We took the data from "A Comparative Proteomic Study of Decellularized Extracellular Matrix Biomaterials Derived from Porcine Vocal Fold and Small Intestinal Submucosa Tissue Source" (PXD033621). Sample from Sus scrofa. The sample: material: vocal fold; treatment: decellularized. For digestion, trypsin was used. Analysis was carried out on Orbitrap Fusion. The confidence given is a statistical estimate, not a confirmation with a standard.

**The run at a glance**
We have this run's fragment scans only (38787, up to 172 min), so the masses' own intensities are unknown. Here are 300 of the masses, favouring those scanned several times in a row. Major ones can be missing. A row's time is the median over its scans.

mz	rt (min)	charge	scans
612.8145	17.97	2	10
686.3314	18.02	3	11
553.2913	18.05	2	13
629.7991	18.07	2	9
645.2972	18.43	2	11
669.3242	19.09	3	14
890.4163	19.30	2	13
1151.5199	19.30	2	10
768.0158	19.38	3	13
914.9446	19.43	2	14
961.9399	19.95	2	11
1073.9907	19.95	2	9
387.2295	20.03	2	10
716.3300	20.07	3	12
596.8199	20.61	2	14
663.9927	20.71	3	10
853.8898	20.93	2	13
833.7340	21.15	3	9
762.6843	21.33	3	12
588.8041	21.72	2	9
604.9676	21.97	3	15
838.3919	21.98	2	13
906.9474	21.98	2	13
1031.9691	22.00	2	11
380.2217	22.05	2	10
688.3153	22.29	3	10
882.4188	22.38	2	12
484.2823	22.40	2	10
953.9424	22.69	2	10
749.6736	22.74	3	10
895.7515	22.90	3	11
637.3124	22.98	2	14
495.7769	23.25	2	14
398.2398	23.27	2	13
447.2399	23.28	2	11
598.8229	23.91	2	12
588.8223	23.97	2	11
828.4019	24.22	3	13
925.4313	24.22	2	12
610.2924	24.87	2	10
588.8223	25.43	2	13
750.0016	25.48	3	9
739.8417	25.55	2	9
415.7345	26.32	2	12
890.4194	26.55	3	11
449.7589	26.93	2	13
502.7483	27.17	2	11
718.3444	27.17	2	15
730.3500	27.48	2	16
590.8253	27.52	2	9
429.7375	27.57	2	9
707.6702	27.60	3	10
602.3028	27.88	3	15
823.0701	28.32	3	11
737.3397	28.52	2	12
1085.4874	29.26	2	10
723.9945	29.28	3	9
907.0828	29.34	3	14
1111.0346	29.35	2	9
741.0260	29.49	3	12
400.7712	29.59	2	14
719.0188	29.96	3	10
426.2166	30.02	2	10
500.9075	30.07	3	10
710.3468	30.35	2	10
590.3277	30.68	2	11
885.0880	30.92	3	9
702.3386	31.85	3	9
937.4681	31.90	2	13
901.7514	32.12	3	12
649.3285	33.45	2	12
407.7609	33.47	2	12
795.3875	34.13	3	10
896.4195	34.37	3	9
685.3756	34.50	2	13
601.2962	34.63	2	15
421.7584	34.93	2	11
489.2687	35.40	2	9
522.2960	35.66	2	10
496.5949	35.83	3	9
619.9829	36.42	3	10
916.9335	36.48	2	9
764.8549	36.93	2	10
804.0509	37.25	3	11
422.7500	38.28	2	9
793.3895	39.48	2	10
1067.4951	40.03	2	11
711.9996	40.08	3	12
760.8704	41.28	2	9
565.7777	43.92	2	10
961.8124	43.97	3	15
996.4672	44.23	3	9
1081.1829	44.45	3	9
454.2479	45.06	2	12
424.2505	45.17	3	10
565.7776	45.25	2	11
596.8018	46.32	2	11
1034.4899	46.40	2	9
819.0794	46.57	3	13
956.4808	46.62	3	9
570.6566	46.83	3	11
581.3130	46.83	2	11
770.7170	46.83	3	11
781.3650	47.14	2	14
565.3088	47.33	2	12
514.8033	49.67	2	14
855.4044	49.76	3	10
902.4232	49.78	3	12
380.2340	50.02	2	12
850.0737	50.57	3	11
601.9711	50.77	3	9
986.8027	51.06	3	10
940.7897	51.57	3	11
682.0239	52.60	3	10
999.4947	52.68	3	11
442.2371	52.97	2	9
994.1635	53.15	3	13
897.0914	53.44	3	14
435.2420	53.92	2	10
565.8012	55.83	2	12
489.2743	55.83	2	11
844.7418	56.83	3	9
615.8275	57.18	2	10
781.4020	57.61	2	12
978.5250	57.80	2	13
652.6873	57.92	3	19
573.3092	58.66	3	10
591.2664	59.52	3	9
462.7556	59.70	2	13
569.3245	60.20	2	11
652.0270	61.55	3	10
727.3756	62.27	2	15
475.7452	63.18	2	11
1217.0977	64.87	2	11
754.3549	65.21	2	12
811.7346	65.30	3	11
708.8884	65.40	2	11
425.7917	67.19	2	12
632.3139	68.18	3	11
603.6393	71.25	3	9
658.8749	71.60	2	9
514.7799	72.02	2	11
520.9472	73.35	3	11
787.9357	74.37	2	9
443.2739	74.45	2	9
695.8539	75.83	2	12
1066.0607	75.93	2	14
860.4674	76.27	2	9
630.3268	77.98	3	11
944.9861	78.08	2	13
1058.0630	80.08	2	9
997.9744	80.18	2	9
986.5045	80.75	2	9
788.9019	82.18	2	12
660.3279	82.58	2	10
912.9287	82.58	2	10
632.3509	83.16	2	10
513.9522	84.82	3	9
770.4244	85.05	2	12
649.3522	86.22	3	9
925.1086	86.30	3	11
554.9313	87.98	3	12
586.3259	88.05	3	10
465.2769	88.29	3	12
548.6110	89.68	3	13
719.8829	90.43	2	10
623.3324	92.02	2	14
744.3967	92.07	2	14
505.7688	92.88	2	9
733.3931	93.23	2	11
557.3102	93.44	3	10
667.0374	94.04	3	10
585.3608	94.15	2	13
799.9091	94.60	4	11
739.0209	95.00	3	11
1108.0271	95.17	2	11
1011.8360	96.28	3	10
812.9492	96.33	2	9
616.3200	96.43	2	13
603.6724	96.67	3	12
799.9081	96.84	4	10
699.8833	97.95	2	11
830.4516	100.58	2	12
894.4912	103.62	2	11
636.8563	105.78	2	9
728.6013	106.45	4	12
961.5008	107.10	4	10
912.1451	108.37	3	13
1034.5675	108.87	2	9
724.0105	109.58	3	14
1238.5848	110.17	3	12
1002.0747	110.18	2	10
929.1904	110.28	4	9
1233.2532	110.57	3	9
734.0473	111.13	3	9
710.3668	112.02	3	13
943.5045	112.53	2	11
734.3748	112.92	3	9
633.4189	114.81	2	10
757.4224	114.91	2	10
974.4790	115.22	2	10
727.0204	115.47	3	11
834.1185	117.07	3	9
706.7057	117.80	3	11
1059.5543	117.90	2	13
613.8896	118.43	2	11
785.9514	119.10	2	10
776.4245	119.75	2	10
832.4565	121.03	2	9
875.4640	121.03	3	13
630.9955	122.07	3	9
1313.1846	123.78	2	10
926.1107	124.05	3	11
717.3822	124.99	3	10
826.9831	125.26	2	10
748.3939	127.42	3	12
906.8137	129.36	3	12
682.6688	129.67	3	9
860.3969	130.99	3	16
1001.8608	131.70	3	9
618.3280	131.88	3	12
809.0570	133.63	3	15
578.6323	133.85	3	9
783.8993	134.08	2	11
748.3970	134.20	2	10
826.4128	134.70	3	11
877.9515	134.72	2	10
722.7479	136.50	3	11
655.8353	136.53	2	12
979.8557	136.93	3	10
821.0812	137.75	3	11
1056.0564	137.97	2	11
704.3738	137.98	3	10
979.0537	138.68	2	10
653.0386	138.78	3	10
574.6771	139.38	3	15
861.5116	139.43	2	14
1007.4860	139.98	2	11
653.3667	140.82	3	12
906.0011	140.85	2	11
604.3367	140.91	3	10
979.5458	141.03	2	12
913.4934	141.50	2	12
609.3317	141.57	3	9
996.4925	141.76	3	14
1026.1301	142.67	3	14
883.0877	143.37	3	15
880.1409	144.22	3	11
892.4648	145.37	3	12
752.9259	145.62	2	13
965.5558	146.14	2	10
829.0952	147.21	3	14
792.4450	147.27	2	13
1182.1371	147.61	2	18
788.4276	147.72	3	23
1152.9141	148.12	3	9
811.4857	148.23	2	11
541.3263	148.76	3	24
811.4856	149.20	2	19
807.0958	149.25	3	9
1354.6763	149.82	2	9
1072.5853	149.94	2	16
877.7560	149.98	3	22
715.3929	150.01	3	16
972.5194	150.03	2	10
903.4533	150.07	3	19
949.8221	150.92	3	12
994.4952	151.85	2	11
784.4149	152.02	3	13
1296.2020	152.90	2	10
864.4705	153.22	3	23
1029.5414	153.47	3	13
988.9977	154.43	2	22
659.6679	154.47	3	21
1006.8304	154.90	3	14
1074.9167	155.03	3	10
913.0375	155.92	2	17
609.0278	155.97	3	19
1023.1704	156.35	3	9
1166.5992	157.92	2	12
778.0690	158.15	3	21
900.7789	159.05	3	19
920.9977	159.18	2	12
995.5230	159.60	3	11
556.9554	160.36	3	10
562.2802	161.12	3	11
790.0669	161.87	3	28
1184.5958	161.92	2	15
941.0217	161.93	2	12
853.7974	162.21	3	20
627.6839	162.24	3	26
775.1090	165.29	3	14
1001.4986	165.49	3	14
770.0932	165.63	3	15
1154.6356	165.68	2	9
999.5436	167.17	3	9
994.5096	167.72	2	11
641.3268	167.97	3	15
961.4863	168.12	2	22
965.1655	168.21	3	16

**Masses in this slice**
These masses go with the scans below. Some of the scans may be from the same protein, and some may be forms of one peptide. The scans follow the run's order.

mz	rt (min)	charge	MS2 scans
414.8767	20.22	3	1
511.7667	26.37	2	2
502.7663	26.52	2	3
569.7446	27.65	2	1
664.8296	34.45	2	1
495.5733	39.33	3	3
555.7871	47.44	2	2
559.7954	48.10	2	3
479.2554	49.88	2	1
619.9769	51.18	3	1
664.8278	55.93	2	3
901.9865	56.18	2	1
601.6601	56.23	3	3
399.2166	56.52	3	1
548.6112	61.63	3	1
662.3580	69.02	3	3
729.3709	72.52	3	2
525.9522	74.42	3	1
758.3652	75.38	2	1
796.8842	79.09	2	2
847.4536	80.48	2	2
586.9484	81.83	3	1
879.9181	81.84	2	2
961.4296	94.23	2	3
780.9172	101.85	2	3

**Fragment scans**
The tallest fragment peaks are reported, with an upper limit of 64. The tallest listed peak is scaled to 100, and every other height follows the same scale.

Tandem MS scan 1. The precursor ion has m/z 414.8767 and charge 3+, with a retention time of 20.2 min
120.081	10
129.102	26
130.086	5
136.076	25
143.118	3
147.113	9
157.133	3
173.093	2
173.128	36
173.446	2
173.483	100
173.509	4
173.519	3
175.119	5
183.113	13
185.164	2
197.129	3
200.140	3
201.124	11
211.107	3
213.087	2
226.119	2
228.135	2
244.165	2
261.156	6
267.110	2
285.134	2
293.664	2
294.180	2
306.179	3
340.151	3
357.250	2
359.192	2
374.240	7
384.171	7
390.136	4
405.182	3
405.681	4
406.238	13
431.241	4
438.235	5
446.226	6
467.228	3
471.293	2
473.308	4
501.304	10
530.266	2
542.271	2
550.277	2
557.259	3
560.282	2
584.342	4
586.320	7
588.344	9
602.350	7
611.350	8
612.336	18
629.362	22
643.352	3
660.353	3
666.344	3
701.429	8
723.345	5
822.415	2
Peptide candidates:
1) YKEVYEHFK	99%
From: Nebulin isoform 3 (A0A481BBQ7)
Interpreted peaks: 147.11: y1, 294.18: y2, 431.24: y3, 560.28: y4, 723.35: y5, 822.42: y6, 211.11: b3 2+, 129.10: y1-H2O, 130.09: y1-NH3, 542.27: y4-H2O, 467.23: y7-H2O 2+, 120.08: imm(F), 136.08: imm(Y)

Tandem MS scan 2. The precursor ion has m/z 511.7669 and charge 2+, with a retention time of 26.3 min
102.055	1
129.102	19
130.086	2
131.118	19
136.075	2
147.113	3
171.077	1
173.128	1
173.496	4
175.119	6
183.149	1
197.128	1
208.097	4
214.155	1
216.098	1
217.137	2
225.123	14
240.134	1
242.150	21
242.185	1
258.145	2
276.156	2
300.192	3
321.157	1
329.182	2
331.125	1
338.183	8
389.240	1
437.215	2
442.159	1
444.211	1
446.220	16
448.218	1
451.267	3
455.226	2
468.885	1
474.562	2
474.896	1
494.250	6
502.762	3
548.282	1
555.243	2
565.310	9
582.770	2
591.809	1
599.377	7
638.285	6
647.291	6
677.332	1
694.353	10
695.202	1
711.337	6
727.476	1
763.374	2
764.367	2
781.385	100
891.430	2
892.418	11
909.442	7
Peptide candidates:
1) LQSENLYR	99%
From: Nebulin isoform 3 (A0A481BBQ7)
Interpreted peaks: 175.12: y1, 338.18: y2, 451.27: y3, 565.31: y4, 694.35: y5, 781.39: y6, 909.44: y7, 455.23: y7 2+, 242.15: b2, 329.18: b3, 321.16: y2-NH3, 548.28: y4-NH3, 677.33: y5-NH3, 763.37: y6-H2O, 891.43: y7-H2O, 892.42: y7-NH3, 446.22: y7-H2O 2+, 225.12: b2-NH3, 555.24: b5-NH3, 214.16: a2, 502.76: p-H2O 2+, 216.10: internal QS, 331.13: internal SEN, 444.21: internal SENL, 102.06: imm(E), 136.08: imm(Y)

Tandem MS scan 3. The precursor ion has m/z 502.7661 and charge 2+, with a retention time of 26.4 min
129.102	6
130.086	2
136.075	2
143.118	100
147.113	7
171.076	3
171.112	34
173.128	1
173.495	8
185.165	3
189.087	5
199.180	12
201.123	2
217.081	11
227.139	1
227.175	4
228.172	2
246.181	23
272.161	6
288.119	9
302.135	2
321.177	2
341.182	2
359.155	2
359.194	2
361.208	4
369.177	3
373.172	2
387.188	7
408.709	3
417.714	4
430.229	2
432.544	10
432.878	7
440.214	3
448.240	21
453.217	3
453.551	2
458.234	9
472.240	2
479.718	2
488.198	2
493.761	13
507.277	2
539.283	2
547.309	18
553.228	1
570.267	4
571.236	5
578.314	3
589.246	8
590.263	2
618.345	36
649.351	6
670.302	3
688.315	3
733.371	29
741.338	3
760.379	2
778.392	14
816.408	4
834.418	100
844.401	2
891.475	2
Peptide candidates:
1) AVTDAVSDVK	99%
From: Nebulin isoform 3 (A0A481BBQ7)
Interpreted peaks: 147.11: y1, 246.18: y2, 361.21: y3, 448.24: y4, 547.31: y5, 618.35: y6, 733.37: y7, 834.42: y8, 417.71: y8 2+, 171.11: b2, 272.16: b3, 387.19: b4, 129.10: y1-H2O, 130.09: y1-NH3, 228.17: y2-H2O, 430.23: y4-H2O, 816.41: y8-H2O, 408.71: y8-H2O 2+, 369.18: b4-H2O, 440.21: b5-H2O, 539.28: b6-H2O, 741.34: b8-H2O, 143.12: a2, 359.19: a4, 493.76: p-H2O 2+, 173.13: internal VT-CO, 189.09: internal TD-CO, 201.12: internal VT, 217.08: internal TD, 288.12: internal TDA, 302.14: internal VSD, 373.17: internal DAVS

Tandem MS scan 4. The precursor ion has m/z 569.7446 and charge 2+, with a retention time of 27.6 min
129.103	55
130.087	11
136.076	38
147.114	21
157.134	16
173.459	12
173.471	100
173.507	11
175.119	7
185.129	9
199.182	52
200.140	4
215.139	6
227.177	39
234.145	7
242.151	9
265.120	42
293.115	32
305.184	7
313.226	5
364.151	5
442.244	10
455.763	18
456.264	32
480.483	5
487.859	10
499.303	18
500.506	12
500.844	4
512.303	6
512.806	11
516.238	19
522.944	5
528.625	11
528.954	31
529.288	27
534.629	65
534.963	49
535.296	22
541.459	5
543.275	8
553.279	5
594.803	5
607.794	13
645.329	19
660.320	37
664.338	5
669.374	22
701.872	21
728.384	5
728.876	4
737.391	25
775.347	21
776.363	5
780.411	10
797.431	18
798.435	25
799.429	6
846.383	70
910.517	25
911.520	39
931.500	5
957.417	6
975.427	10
Peptide candidates:
1) YEADC[Carboxymethyl]PINR	99%
From: Nebulin isoform 3 (A0A481BBQ7)
Interpreted peaks: 175.12: y1, 499.30: y4, 660.32: y5, 775.35: y6, 846.38: y7, 975.43: y8, 293.12: b2, 364.15: b3, 957.42: y8-H2O, 265.12: a2, 136.08: imm(Y)

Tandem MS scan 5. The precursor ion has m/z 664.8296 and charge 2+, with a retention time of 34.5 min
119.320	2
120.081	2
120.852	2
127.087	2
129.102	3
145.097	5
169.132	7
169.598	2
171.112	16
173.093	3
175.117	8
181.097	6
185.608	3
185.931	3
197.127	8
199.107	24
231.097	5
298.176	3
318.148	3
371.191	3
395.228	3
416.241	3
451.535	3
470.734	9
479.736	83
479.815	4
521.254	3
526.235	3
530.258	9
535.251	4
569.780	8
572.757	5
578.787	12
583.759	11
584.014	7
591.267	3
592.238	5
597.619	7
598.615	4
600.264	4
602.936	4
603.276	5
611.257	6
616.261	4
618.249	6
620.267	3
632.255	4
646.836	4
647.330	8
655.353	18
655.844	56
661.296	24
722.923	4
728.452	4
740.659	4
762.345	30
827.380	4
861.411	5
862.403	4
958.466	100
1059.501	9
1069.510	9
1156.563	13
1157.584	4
Peptide candidates:
1) ATPTPVTPEMER	99%
From: Nebulin isoform 3 (A0A481BBQ7)
Interpreted peaks: 175.12: y1, 661.30: y5, 762.35: y6, 861.41: y7, 958.47: y8, 479.74: y8 2+, 1059.50: y9, 530.26: y9 2+, 1156.56: y10, 578.79: y10 2+, 173.09: b2, 371.19: b4, 470.73: y8-H2O 2+, 521.25: y9-H2O 2+, 569.78: y10-H2O 2+, 145.10: a2, 169.13: internal PV-CO, 171.11: internal TP-CO, 181.10: internal TP-H2O, 197.13: internal PV, 199.11: internal TP, 298.18: internal TPV, 395.23: internal PTPV

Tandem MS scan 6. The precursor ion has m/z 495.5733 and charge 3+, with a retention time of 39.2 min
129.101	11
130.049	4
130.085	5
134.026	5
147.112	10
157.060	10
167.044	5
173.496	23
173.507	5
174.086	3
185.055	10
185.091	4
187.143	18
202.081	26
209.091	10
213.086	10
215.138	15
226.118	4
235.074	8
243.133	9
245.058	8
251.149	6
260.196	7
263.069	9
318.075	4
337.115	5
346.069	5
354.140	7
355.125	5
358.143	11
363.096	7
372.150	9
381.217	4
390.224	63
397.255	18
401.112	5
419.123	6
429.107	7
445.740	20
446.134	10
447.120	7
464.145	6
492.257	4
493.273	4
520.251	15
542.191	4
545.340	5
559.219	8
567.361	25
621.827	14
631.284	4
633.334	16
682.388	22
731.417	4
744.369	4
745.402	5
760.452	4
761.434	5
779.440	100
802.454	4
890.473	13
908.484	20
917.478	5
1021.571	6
Peptide candidates:
1) SNC[Carboxymethyl]TIEPDAVHIK	99%
From: Nebulin isoform 3 (A0A481BBQ7)
Interpreted peaks: 147.11: y1, 260.20: y2, 397.26: y3, 567.36: y5, 682.39: y6, 779.44: y7, 390.22: y7 2+, 908.48: y8, 1021.57: y9, 202.08: b2, 363.10: b3, 464.15: b4, 129.10: y1-H2O, 130.09: y1-NH3, 761.43: y7-H2O, 381.22: y7-H2O 2+, 890.47: y8-H2O, 445.74: y8-H2O 2+, 185.06: b2-NH3, 346.07: b3-NH3, 446.13: b4-H2O, 447.12: b4-NH3, 559.22: b5-H2O, 174.09: a2, 185.09: internal PD-CO, 187.14: internal TI-CO, 213.09: internal PD, 215.14: internal TI, 235.07: internal C[Carboxymethyl]T-CO, 243.13: internal IE, 245.06: internal C[Carboxymethyl]T-H2O, 251.15: internal HI, 263.07: internal C[Carboxymethyl]T, 520.25: internal PDAVH, 633.33: internal PDAVHI

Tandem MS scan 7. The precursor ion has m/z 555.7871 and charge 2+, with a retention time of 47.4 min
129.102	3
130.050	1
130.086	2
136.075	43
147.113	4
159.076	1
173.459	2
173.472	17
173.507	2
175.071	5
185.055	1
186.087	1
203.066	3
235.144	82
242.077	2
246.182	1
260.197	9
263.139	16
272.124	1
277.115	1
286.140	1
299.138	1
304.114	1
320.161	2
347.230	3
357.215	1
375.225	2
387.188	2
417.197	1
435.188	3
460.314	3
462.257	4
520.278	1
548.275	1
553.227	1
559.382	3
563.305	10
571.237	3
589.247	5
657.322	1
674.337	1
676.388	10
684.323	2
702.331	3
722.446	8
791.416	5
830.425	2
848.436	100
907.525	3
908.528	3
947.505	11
Peptide candidates:
1) YVGDITSDIK	99%
From: Nebulin isoform 3 (A0A481BBQ7)
Interpreted peaks: 147.11: y1, 260.20: y2, 375.23: y3, 462.26: y4, 563.31: y5, 676.39: y6, 791.42: y7, 848.44: y8, 947.51: y9, 263.14: b2, 320.16: b3, 435.19: b4, 548.28: b5, 129.10: y1-H2O, 130.09: y1-NH3, 357.22: y3-H2O, 830.43: y8-H2O, 235.14: a2, 520.28: a5, 175.07: internal SD-CO, 185.06: internal SD-H2O, 203.07: internal SD, 272.12: internal VGD, 286.14: internal GDI, 304.11: internal TSD, 387.19: internal GDIT, 417.20: internal DITS, 136.08: imm(Y)

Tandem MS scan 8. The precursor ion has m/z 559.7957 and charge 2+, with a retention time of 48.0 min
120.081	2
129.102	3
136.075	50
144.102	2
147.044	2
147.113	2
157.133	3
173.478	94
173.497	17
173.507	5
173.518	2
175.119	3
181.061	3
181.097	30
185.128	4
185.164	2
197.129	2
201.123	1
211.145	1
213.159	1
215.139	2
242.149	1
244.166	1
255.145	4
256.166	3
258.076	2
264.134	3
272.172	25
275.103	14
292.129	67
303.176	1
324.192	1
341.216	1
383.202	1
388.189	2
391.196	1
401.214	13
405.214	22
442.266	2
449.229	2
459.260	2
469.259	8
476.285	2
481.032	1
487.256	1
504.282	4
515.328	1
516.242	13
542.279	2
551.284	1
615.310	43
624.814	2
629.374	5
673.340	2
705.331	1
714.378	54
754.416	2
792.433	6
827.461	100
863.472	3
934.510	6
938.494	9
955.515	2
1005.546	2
Peptide candidates:
1) YQLVVDEPR	99%
From: Nebulin isoform 3 (A0A481BBQ7)
Interpreted peaks: 175.12: y1, 272.17: y2, 401.21: y3, 516.24: y4, 615.31: y5, 714.38: y6, 827.46: y7, 955.52: y8, 292.13: b2, 405.21: b3, 504.28: b4, 255.15: y2-NH3, 383.20: y3-H2O, 938.49: y8-NH3, 469.26: y8-H2O 2+, 275.10: b2-NH3, 388.19: b3-NH3, 487.26: b4-NH3, 264.13: a2, 476.29: a4, 551.28: p-NH3 2+, 185.16: internal LV-CO, 213.16: internal LV, 242.15: internal QL, 341.22: internal QLV, 136.08: imm(Y)

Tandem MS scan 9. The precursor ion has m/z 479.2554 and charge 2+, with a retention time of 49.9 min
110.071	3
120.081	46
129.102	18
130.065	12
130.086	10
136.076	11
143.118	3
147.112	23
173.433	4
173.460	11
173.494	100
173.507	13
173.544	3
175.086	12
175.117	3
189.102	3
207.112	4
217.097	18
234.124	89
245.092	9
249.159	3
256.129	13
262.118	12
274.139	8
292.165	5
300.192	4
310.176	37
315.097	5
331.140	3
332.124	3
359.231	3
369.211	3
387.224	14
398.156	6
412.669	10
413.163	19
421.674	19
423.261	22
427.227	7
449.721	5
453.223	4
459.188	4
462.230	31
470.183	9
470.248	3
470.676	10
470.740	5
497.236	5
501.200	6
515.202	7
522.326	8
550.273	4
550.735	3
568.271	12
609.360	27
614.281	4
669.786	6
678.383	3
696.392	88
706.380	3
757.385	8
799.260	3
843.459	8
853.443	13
Peptide candidates:
1) NFSSVLYK	50%
2) NFSSVIYK	50%
These differ only by I and L, which have the same mass.
From: Nebulin isoform 3 (A0A481BBQ7)
Interpreted peaks, assuming the first: 147.11: y1, 310.18: y2, 423.26: y3, 522.33: y4, 609.36: y5, 696.39: y6, 843.46: y7, 262.12: b2, 129.10: y1-H2O, 130.09: y1-NH3, 292.17: y2-H2O, 678.38: y6-H2O, 245.09: b2-NH3, 331.14: b3-H2O, 332.12: b3-NH3, 234.12: a2, 470.25: p-H2O 2+, 470.74: p-NH3 2+, 256.13: internal SSV-H2O, 274.14: internal SSV, 300.19: internal SVL, 387.22: internal SSVL, 120.08: imm(F), 136.08: imm(Y)

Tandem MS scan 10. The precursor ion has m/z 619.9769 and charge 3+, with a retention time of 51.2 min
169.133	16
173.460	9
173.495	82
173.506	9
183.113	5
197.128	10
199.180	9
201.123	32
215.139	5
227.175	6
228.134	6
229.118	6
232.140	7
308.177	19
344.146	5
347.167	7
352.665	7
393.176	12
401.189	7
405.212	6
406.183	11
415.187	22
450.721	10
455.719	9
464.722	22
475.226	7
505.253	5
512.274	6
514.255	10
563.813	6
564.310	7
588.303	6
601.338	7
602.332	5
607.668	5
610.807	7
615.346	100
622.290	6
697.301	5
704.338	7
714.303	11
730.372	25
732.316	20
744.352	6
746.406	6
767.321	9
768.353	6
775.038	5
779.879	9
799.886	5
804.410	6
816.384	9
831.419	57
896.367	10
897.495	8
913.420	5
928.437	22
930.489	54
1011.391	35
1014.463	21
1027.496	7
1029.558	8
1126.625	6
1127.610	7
Peptide candidates:
1) HKGC[Carboxymethyl]FTPVVTDPITER	90%
From: Nebulin isoform 3 (A0A481BBQ7)
Interpreted peaks: 405.21: y3, 615.35: y5, 308.18: y5 2+, 730.37: y6, 831.42: y7, 930.49: y8, 1029.56: y9, 563.81: y10 2+, 732.32: b6, 415.19: b7 2+, 928.44: b8, 464.72: b8 2+, 1027.50: b9, 514.26: b9 2+, 622.29: b11 2+, 714.30: b6-H2O, 406.18: b7-H2O 2+, 455.72: b8-H2O 2+, 505.25: b9-H2O 2+, 169.13: internal PV-CO, 183.11: internal VT-H2O, 197.13: internal PV, 201.12: internal VT, 215.14: internal IT, 512.27: internal PVVTD, 564.31: y10 2+ isotope

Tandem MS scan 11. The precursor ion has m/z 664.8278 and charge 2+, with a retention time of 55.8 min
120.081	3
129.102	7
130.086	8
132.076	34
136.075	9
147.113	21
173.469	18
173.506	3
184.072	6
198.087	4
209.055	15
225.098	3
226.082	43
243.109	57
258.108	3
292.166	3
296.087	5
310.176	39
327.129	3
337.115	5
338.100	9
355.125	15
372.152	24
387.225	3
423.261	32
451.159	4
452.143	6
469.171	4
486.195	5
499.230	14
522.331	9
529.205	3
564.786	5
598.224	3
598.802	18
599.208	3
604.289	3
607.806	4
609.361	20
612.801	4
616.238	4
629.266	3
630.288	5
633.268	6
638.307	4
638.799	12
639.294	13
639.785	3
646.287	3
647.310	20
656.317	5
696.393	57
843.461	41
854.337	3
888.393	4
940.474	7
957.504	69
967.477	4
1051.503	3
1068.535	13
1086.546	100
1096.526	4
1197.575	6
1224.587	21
Peptide candidates:
1) NQENFSSVLYK	50%
2) NQENFSSVIYK	50%
These differ only by I and L, which have the same mass.
From: Nebulin isoform 3 (A0A481BBQ7)
Interpreted peaks, assuming the first: 147.11: y1, 310.18: y2, 423.26: y3, 522.33: y4, 609.36: y5, 696.39: y6, 843.46: y7, 957.50: y8, 1086.55: y9, 607.81: y10 2+, 243.11: b2, 372.15: b3, 486.20: b4, 633.27: b5, 129.10: y1-H2O, 130.09: y1-NH3, 292.17: y2-H2O, 940.47: y8-NH3, 1068.54: y9-H2O, 1197.58: y10-NH3, 598.80: y10-H2O 2+, 225.10: b2-H2O, 226.08: b2-NH3, 355.13: b3-NH3, 469.17: b4-NH3, 616.24: b5-NH3, 888.39: b8-H2O, 656.32: p-NH3 2+, 258.11: internal QE, 387.23: internal SSVL, 120.08: imm(F), 136.08: imm(Y)

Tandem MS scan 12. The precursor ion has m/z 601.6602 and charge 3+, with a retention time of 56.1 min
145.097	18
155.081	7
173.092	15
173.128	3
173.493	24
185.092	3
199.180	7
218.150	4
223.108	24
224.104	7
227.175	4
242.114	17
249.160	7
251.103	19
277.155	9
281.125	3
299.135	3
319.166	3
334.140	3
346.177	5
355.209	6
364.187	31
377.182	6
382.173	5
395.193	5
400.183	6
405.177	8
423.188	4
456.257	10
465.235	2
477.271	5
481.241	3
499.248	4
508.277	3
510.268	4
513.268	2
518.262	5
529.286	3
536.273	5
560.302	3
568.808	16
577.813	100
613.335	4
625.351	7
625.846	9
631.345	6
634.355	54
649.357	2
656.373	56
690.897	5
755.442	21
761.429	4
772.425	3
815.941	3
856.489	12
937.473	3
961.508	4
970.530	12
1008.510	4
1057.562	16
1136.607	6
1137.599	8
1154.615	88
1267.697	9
Peptide candidates:
1) ATSYILPSNTVSLTHAK	99%
From: Nebulin isoform 3 (A0A481BBQ7)
Interpreted peaks: 218.15: y2, 355.21: y3, 456.26: y4, 656.37: y6, 755.44: y7, 856.49: y8, 970.53: y9, 1057.56: y10, 529.29: y10 2+, 1154.62: y11, 577.81: y11 2+, 1267.70: y12, 634.36: y12 2+, 690.90: y13 2+, 772.43: y14 2+, 815.94: y15 2+, 173.09: b2, 423.19: b4, 536.27: b5, 649.36: b6, 1136.61: y11-H2O, 1137.60: y11-NH3, 568.81: y11-H2O 2+, 625.35: y12-H2O 2+, 625.85: y12-NH3 2+, 155.08: b2-H2O, 242.11: b3-H2O, 405.18: b4-H2O, 518.26: b5-H2O, 631.35: b6-H2O, 145.10: a2, 395.19: a4, 508.28: a5, 185.09: internal PS, 199.18: internal IL-CO, 223.11: internal SY-CO, 227.18: internal IL, 249.16: internal YI-CO, 251.10: internal SY, 277.16: internal YI, 281.13: internal PSN-H2O, 299.14: internal PSN, 346.18: internal SYI-H2O, 364.19: internal SYI, 400.18: internal PSNT, 465.24: internal TSYI, 477.27: internal SYIL, 499.25: internal PSNTV

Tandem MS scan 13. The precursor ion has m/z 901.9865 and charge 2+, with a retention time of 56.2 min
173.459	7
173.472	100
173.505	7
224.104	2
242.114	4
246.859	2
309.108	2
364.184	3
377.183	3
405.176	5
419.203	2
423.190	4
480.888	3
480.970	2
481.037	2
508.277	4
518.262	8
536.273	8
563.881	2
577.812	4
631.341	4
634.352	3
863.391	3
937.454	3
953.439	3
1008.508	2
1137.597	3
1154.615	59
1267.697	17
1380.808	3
The same neutral mass as scan 12, in a different charge state and at about the same time. Recurring here: that scan's b4, b5, y11, y11 2+, y12 and y12 2+.
Peptide candidates:
1) ATSYILPSNTVSLTHAK	60%
From: Nebulin isoform 3 (A0A481BBQ7), if the peptide is right
Interpreted peaks: 1154.62: y11, 577.81: y11 2+, 1267.70: y12, 634.35: y12 2+, 1380.81: y13, 423.19: b4, 536.27: b5, 1137.60: y11-NH3, 242.11: b3-H2O, 405.18: b4-H2O, 518.26: b5-H2O, 631.34: b6-H2O, 508.28: a5, 364.18: internal SYI

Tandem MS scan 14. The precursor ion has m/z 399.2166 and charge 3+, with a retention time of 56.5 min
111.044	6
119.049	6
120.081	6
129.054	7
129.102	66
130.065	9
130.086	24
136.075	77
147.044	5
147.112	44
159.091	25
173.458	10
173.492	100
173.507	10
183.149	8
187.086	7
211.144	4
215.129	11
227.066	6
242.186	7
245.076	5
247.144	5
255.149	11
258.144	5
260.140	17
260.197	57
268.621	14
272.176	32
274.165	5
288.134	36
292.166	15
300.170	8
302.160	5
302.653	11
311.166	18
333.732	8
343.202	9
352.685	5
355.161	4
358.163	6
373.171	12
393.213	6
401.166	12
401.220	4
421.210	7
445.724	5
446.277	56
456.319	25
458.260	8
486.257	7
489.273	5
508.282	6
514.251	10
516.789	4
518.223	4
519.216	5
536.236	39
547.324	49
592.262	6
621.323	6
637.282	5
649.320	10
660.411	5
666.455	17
Peptide candidates:
1) YKEDLTWLK	99%
From: Nebulin isoform 3 (A0A481BBQ7)
Interpreted peaks: 147.11: y1, 260.20: y2, 446.28: y3, 547.32: y4, 274.17: y4 2+, 660.41: y5, 516.79: y8 2+, 292.17: b2, 421.21: b3, 536.24: b4, 268.62: b4 2+, 649.32: b5, 129.10: y1-H2O, 130.09: y1-NH3, 242.19: y2-H2O, 215.13: y3-NH3 2+, 508.28: y8-NH3 2+, 518.22: b4-H2O, 621.32: a5, 393.21: p-H2O 3+, 227.07: internal ED-H2O, 245.08: internal ED, 258.14: internal KE, 260.14: internal TW-CO, 272.18: internal WL-CO, 288.13: internal TW, 300.17: internal WL, 355.16: internal KED-H2O, 358.16: internal EDL, 373.17: internal KED, 401.22: internal LTW, 486.26: internal KEDL, 136.08: imm(Y), 159.09: imm(W)

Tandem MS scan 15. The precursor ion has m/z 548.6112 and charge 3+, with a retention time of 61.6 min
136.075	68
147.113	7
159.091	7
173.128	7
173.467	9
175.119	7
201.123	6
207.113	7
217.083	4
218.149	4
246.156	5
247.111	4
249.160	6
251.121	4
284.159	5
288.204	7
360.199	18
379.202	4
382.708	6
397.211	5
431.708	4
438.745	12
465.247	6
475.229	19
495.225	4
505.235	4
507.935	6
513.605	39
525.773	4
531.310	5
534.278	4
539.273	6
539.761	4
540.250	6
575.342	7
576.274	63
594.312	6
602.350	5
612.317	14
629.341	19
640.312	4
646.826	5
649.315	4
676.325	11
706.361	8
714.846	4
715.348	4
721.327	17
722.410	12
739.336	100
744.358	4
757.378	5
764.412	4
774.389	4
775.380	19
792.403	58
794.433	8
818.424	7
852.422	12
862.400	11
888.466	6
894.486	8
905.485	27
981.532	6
Peptide candidates:
1) KLWSNYLYTDNAR	99%
From: Nebulin isoform 3 (A0A481BBQ7)
Interpreted peaks: 175.12: y1, 246.16: y2, 360.20: y3, 475.23: y4, 576.27: y5, 739.34: y6, 852.42: y7, 629.34: b5, 792.40: b6, 905.49: b7, 721.33: y6-H2O, 612.32: b5-NH3, 774.39: b6-H2O, 775.38: b6-NH3, 888.47: b7-NH3, 525.77: b8-H2O 2+, 764.41: a6, 217.08: internal TD, 136.08: imm(Y), 159.09: imm(W)

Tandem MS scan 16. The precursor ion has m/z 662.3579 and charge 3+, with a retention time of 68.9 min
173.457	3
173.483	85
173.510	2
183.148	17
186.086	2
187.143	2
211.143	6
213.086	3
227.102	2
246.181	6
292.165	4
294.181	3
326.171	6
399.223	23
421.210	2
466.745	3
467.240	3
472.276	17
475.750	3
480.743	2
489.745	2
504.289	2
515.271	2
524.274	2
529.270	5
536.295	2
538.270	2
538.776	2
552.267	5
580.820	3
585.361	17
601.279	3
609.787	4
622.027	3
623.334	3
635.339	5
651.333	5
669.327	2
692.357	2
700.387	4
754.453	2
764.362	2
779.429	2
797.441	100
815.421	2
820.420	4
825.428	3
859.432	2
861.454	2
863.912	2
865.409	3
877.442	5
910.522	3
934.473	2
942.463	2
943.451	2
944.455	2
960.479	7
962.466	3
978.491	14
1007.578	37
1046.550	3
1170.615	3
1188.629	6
Peptide candidates:
1) YKETIGQGTPIPDLPEVK	99%
From: Nebulin isoform 3 (A0A481BBQ7)
Interpreted peaks: 246.18: y2, 472.28: y4, 585.36: y5, 700.39: y6, 797.44: y7, 399.22: y7 2+, 910.52: y8, 1007.58: y9, 504.29: y9 2+, 292.17: b2, 421.21: b3, 635.34: b5, 692.36: b6, 820.42: b7, 877.44: b8, 978.49: b9, 489.75: b9 2+, 538.27: b10 2+, 1188.63: b11, 779.43: y7-H2O, 859.43: b8-H2O, 960.48: b9-H2O, 480.74: b9-H2O 2+, 529.27: b10-H2O 2+, 1170.62: b11-H2O, 183.15: internal PI-CO, 186.09: internal GQ, 211.14: internal PI, 213.09: internal PD, 227.10: internal PE, 326.17: internal IPD, 552.27: internal PDLPE, 651.33: internal PDLPEV, 538.78: b10 2+ isotope

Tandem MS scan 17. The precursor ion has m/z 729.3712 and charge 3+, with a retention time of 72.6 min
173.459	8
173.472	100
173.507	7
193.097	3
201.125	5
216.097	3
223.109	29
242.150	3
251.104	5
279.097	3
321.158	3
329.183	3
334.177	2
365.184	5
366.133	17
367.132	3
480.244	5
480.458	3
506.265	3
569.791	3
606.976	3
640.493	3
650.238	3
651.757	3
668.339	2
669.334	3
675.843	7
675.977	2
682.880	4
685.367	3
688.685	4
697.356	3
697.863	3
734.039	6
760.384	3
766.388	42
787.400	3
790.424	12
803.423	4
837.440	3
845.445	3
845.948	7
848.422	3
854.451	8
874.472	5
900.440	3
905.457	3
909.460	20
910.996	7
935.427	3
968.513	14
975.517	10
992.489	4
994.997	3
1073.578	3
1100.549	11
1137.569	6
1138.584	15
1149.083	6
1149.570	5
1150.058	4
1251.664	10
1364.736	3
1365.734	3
Peptide candidates:
1) SYDLQSQILYTADGKENLK	99%
From: Nebulin isoform 3 (A0A481BBQ7)
Interpreted peaks: 803.42: y7, 874.47: y8, 975.52: y9, 1138.58: y10, 569.79: y10 2+, 1251.66: y11, 1364.74: y12, 682.88: y12 2+, 790.42: y14 2+, 854.45: y15 2+, 911.00: y16 2+, 968.51: y17 2+, 251.10: b2, 366.13: b3, 845.45: y15-H2O 2+, 845.95: y15-NH3 2+, 223.11: a2, 329.18: internal LQS, 1365.73: y12 isotope

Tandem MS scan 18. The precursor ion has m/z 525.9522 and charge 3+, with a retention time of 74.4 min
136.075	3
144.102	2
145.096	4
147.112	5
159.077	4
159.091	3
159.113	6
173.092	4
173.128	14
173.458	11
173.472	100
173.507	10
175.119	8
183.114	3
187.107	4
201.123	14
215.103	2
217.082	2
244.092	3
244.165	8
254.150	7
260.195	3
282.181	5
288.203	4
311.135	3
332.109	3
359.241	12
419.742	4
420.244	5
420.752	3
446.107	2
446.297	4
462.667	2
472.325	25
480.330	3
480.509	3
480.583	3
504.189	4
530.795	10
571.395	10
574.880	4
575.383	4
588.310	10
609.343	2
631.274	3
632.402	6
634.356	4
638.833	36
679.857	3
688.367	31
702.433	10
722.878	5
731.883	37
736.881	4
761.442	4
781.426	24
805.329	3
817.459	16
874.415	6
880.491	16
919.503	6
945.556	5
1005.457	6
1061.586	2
Peptide candidates:
1) LSVTDDKDMVLALR	99%
From: Nebulin isoform 3 (A0A481BBQ7)
Interpreted peaks: 175.12: y1, 288.20: y2, 359.24: y3, 472.33: y4, 571.40: y5, 702.43: y6, 817.46: y7, 945.56: y8, 530.80: y9 2+, 588.31: y10 2+, 638.83: y11 2+, 688.37: y12 2+, 731.88: y13 2+, 201.12: b2, 874.42: b8, 1005.46: b9, 679.86: y12-NH3 2+, 722.88: y13-H2O 2+, 183.11: b2-H2O, 282.18: b3-H2O, 173.13: a2, 159.11: internal SV-CO, 187.11: internal SV, 217.08: internal TD, 332.11: internal TDD

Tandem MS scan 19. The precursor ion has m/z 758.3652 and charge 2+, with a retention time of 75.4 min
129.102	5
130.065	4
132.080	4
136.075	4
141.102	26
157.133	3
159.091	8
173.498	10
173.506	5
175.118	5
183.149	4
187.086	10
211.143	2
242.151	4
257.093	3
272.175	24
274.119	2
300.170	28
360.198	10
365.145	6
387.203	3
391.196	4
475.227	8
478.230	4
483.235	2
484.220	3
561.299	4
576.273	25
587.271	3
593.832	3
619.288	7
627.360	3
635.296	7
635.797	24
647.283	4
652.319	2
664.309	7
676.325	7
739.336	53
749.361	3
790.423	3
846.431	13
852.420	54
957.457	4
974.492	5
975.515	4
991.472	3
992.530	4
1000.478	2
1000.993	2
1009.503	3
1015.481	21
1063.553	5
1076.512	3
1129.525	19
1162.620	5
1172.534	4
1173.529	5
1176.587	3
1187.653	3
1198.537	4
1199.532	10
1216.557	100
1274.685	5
Compared with scan 15, the neutral mass is about 128.10 Da lighter. Shared peaks include scan 15's y1, y3, y4, y5, y6 and y7. Moved by the same mass: that scan's b6 to 664.31 (b5 here).
Peptide candidates:
1) LWSNYLYTDNAR	99%
From: Nebulin isoform 3 (A0A481BBQ7)
Interpreted peaks: 175.12: y1, 360.20: y3, 475.23: y4, 576.27: y5, 739.34: y6, 852.42: y7, 1015.48: y8, 1129.53: y9, 1216.56: y10, 300.17: b2, 387.20: b3, 664.31: b5, 1198.54: y10-H2O, 1199.53: y10-NH3, 483.24: b4-H2O, 484.22: b4-NH3, 647.28: b5-NH3, 272.18: a2, 749.36: p-H2O 2+, 274.12: internal WS, 365.15: internal SNY, 391.20: internal NYL, 478.23: internal SNYL, 136.08: imm(Y), 159.09: imm(W)

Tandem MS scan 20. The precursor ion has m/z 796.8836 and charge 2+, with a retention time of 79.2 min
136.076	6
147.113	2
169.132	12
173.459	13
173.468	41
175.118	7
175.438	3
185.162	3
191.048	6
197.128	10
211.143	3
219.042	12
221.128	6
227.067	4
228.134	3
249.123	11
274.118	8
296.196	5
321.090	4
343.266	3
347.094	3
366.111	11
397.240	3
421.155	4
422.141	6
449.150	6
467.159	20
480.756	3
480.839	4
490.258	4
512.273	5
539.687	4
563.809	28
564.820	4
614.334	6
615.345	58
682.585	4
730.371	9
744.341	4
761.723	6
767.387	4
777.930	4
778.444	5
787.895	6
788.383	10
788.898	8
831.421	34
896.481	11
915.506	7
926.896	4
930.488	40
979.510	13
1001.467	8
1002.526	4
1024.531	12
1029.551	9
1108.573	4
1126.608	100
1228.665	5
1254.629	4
Relative to scan 10, the neutral mass is about 265.16 Da lighter. The peaks in common include that scan's y5, y6, y7, y8, y9 and y10 2+. Shifted by that mass: that scan's b6 to 467.16 (b4 here).
Peptide candidates:
1) GC[Carboxymethyl]FTPVVTDPITER	99%
From: Nebulin isoform 3 (A0A481BBQ7)
Interpreted peaks: 175.12: y1, 615.35: y5, 730.37: y6, 831.42: y7, 930.49: y8, 1029.55: y9, 1126.61: y10, 563.81: y10 2+, 614.33: y11 2+, 219.04: b2, 366.11: b3, 467.16: b4, 449.15: b4-H2O, 744.34: b7-H2O, 191.05: a2, 169.13: internal PV-CO, 197.13: internal PV, 211.14: internal PI, 221.13: internal FT-CO, 249.12: internal FT, 296.20: internal PVV, 512.27: internal PVVTD

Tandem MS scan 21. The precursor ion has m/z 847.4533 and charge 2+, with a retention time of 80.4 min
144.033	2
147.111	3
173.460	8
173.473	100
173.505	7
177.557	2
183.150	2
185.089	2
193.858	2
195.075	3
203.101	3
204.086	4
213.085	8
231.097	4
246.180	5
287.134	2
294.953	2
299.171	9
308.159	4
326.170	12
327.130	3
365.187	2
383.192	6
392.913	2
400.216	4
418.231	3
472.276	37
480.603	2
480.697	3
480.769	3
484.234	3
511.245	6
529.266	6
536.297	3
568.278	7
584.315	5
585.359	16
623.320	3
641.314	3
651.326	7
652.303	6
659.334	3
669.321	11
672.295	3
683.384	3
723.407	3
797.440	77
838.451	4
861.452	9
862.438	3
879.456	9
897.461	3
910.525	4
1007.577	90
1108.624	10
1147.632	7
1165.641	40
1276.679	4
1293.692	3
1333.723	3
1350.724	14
Compared with scan 16, this peptide measures about 291.16 Da lighter. Shared peaks include scan 16's y2, y4, y5, y7, y8 and y9. Moved by the same mass: scan 16's b7 to 529.27 (b5 here), b11 to 897.46 (b9 here).
Peptide candidates:
1) ETIGQGTPIPDLPEVK	99%
From: Nebulin isoform 3 (A0A481BBQ7)
Interpreted peaks: 147.11: y1, 246.18: y2, 472.28: y4, 585.36: y5, 797.44: y7, 910.53: y8, 1007.58: y9, 1108.62: y10, 1165.64: y11, 1293.69: y12, 1350.72: y13, 231.10: b2, 529.27: b5, 897.46: b9, 1147.63: y11-H2O, 1276.68: y12-NH3, 723.41: y14-H2O 2+, 213.09: b2-H2O, 326.17: b3-H2O, 383.19: b4-H2O, 511.25: b5-H2O, 568.28: b6-H2O, 669.32: b7-H2O, 879.46: b9-H2O, 203.10: a2, 838.45: p-H2O 2+, 287.13: internal QGT, 299.17: internal IGQ, 400.22: internal TIGQ

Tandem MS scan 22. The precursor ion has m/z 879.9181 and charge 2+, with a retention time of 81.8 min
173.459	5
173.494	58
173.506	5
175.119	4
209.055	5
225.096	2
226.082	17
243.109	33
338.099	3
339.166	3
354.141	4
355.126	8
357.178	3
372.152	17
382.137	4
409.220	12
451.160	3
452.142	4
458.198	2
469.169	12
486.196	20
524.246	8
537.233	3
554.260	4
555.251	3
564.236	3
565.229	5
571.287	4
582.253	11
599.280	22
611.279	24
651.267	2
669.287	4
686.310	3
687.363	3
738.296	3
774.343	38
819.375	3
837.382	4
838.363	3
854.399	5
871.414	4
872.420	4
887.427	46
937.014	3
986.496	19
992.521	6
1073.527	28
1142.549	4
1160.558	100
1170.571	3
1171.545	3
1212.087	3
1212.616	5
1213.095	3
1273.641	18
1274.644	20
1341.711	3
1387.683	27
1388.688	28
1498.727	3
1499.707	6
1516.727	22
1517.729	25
Peptide candidates:
1) NQENISSVLYSDSFR	99%
From: Nebulin isoform 3 (A0A481BBQ7)
Interpreted peaks: 175.12: y1, 409.22: y3, 524.25: y4, 611.28: y5, 774.34: y6, 887.43: y7, 986.50: y8, 1073.53: y9, 1160.56: y10, 1273.64: y11, 1387.68: y12, 1516.73: y13, 243.11: b2, 372.15: b3, 486.20: b4, 599.28: b5, 686.31: b6, 872.42: b8, 1142.55: y10-H2O, 1498.73: y13-H2O, 1499.71: y13-NH3, 225.10: b2-H2O, 226.08: b2-NH3, 354.14: b3-H2O, 355.13: b3-NH3, 469.17: b4-NH3, 582.25: b5-NH3, 669.29: b6-NH3, 854.40: b8-H2O, 458.20: a4, 571.29: a5, 339.17: internal ENI-H2O, 357.18: internal ENI, 1274.64: y11 isotope, 1388.69: y12 isotope, 1517.73: y13 isotope

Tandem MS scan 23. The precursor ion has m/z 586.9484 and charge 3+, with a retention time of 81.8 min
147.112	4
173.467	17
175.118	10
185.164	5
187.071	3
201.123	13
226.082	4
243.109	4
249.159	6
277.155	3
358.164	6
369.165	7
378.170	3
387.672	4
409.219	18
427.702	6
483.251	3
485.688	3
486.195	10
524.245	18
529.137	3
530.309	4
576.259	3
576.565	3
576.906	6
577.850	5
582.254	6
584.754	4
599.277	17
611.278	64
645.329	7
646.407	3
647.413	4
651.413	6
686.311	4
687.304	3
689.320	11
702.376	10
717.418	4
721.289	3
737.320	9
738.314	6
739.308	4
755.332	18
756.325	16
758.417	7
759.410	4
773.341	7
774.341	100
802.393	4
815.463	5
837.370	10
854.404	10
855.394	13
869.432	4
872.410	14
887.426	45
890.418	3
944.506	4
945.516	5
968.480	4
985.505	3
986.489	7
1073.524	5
The same neutral mass as scan 22, at another charge and at about the same time. The peaks in common include scan 22's y1, y3, y4, y5, y6, y7, y8 and y9.
Peptide candidates:
1) NQENISSVLYSDSFR	99%
From: Nebulin isoform 3 (A0A481BBQ7)
Interpreted peaks: 175.12: y1, 409.22: y3, 524.25: y4, 611.28: y5, 774.34: y6, 387.67: y6 2+, 887.43: y7, 986.49: y8, 1073.52: y9, 243.11: b2, 486.20: b4, 599.28: b5, 686.31: b6, 773.34: b7, 872.41: b8, 226.08: b2-NH3, 582.25: b5-NH3, 755.33: b7-H2O, 854.40: b8-H2O, 201.12: internal IS, 249.16: internal LY-CO, 277.16: internal LY

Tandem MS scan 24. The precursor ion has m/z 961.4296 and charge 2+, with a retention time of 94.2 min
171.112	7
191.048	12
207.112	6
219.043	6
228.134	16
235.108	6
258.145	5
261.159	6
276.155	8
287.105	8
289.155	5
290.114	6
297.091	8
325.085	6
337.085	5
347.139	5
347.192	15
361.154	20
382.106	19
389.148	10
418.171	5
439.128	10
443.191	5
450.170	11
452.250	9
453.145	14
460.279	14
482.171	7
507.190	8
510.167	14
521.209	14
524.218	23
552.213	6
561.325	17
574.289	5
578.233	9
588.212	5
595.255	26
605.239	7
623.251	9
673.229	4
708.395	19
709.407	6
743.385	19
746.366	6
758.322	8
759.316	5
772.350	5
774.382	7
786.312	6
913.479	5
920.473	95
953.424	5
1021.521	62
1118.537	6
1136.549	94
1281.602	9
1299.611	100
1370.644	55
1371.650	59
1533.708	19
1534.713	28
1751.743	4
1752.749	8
Peptide candidates:
1) GIGC[Carboxymethyl]YAYDTPDFTLAEK	99%
From: Nebulin isoform 3 (A0A481BBQ7)
Interpreted peaks: 276.16: y2, 347.19: y3, 460.28: y4, 561.33: y5, 708.40: y6, 920.47: y8, 1021.52: y9, 1136.55: y10, 1299.61: y11, 1370.64: y12, 1533.71: y13, 1751.74: y15, 171.11: b2, 228.13: b3, 389.15: b4, 552.21: b5, 623.25: b6, 786.31: b7, 258.15: y2-H2O, 1118.54: y10-H2O, 1281.60: y11-H2O, 605.24: b6-H2O, 361.15: a4, 524.22: a5, 595.26: a6, 758.32: a7, 191.05: internal GC[Carboxymethyl]-CO, 207.11: internal YA-CO, 219.04: internal GC[Carboxymethyl], 235.11: internal YA, 297.09: internal C[Carboxymethyl]Y-CO, 325.09: internal C[Carboxymethyl]Y, 382.11: internal GC[Carboxymethyl]Y, 453.15: internal GC[Carboxymethyl]YA, 574.29: internal PDFTL, 1371.65: y12 isotope, 1534.71: y13 isotope, 1752.75: y15 isotope

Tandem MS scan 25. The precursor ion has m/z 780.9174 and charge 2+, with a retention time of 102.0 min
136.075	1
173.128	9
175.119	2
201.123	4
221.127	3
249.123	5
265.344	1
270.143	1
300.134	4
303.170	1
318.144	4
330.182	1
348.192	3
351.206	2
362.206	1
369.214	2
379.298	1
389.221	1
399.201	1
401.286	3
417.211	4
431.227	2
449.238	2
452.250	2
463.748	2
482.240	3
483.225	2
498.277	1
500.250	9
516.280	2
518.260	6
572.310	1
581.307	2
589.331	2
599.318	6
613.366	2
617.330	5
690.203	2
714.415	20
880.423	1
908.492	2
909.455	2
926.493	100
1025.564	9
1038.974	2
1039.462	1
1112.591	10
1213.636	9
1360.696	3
Peptide candidates:
1) SIFTSVPDTPDLLR	99%
From: Nebulin isoform 3 (A0A481BBQ7)
Interpreted peaks: 175.12: y1, 401.29: y3, 613.37: y5, 714.42: y6, 926.49: y8, 463.75: y8 2+, 1025.56: y9, 1112.59: y10, 1213.64: y11, 1360.70: y12, 201.12: b2, 348.19: b3, 449.24: b4, 330.18: b3-H2O, 431.23: b4-H2O, 518.26: b5-H2O, 617.33: b6-H2O, 173.13: a2, 221.13: internal FT-CO, 249.12: internal FT, 362.21: internal IFT

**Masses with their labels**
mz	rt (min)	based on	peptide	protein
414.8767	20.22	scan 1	YKEVYEHFK	Nebulin isoform 3 (A0A481BBQ7)
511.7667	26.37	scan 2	LQSENLYR	Nebulin isoform 3 (A0A481BBQ7)
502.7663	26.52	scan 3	AVTDAVSDVK	Nebulin isoform 3 (A0A481BBQ7)
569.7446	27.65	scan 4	YEADC[Carboxymethyl]PINR	Nebulin isoform 3 (A0A481BBQ7)
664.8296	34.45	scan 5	ATPTPVTPEMER	Nebulin isoform 3 (A0A481BBQ7)
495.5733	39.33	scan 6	SNC[Carboxymethyl]TIEPDAVHIK	Nebulin isoform 3 (A0A481BBQ7)
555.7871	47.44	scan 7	YVGDITSDIK	Nebulin isoform 3 (A0A481BBQ7)
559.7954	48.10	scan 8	YQLVVDEPR	Nebulin isoform 3 (A0A481BBQ7)
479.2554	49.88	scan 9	NFSSVLYK (I or L uncertain)	Nebulin isoform 3 (A0A481BBQ7)
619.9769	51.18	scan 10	HKGC[Carboxymethyl]FTPVVTDPITER	Nebulin isoform 3 (A0A481BBQ7)
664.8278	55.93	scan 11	NQENFSSVLYK (I or L uncertain)	Nebulin isoform 3 (A0A481BBQ7)
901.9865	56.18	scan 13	ATSYILPSNTVSLTHAK (uncertain)	Nebulin isoform 3 (A0A481BBQ7), if the peptide is right
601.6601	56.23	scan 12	ATSYILPSNTVSLTHAK	Nebulin isoform 3 (A0A481BBQ7)
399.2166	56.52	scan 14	YKEDLTWLK	Nebulin isoform 3 (A0A481BBQ7)
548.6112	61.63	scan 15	KLWSNYLYTDNAR	Nebulin isoform 3 (A0A481BBQ7)
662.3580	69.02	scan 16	YKETIGQGTPIPDLPEVK	Nebulin isoform 3 (A0A481BBQ7)
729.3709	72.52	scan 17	SYDLQSQILYTADGKENLK	Nebulin isoform 3 (A0A481BBQ7)
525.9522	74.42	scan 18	LSVTDDKDMVLALR	Nebulin isoform 3 (A0A481BBQ7)
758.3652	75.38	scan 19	LWSNYLYTDNAR	Nebulin isoform 3 (A0A481BBQ7)
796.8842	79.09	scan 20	GC[Carboxymethyl]FTPVVTDPITER	Nebulin isoform 3 (A0A481BBQ7)
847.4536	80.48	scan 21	ETIGQGTPIPDLPEVK	Nebulin isoform 3 (A0A481BBQ7)
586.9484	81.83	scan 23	NQENISSVLYSDSFR	Nebulin isoform 3 (A0A481BBQ7)
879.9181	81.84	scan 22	NQENISSVLYSDSFR	Nebulin isoform 3 (A0A481BBQ7)
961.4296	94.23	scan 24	GIGC[Carboxymethyl]YAYDTPDFTLAEK	Nebulin isoform 3 (A0A481BBQ7)
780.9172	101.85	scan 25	SIFTSVPDTPDLLR	Nebulin isoform 3 (A0A481BBQ7)

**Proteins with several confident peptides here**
- Scans 1, 2, 3, 4, 5, 6, 7, 8, 9, 10, 11, 12, 14, 15, 16, 17, 18, 19, 20, 21, 22, 23, 24 and 25: 23 peptides of Nebulin isoform 3 (A0A481BBQ7). These scans cover residues 4597-4615, 4685-4701, 4916-4923, 4958-4966, 5054-5063, 5092-5104, 5143-5156, 5299-5334, 5357-5365, 5390-5398, 5494-5506, 5567-5580, 6121-6128, 6158-6175, 6211-6221, 6413-6424, 6428-6442 and 6480-6495 of its 6704 residues. Scan 13 may belong here too.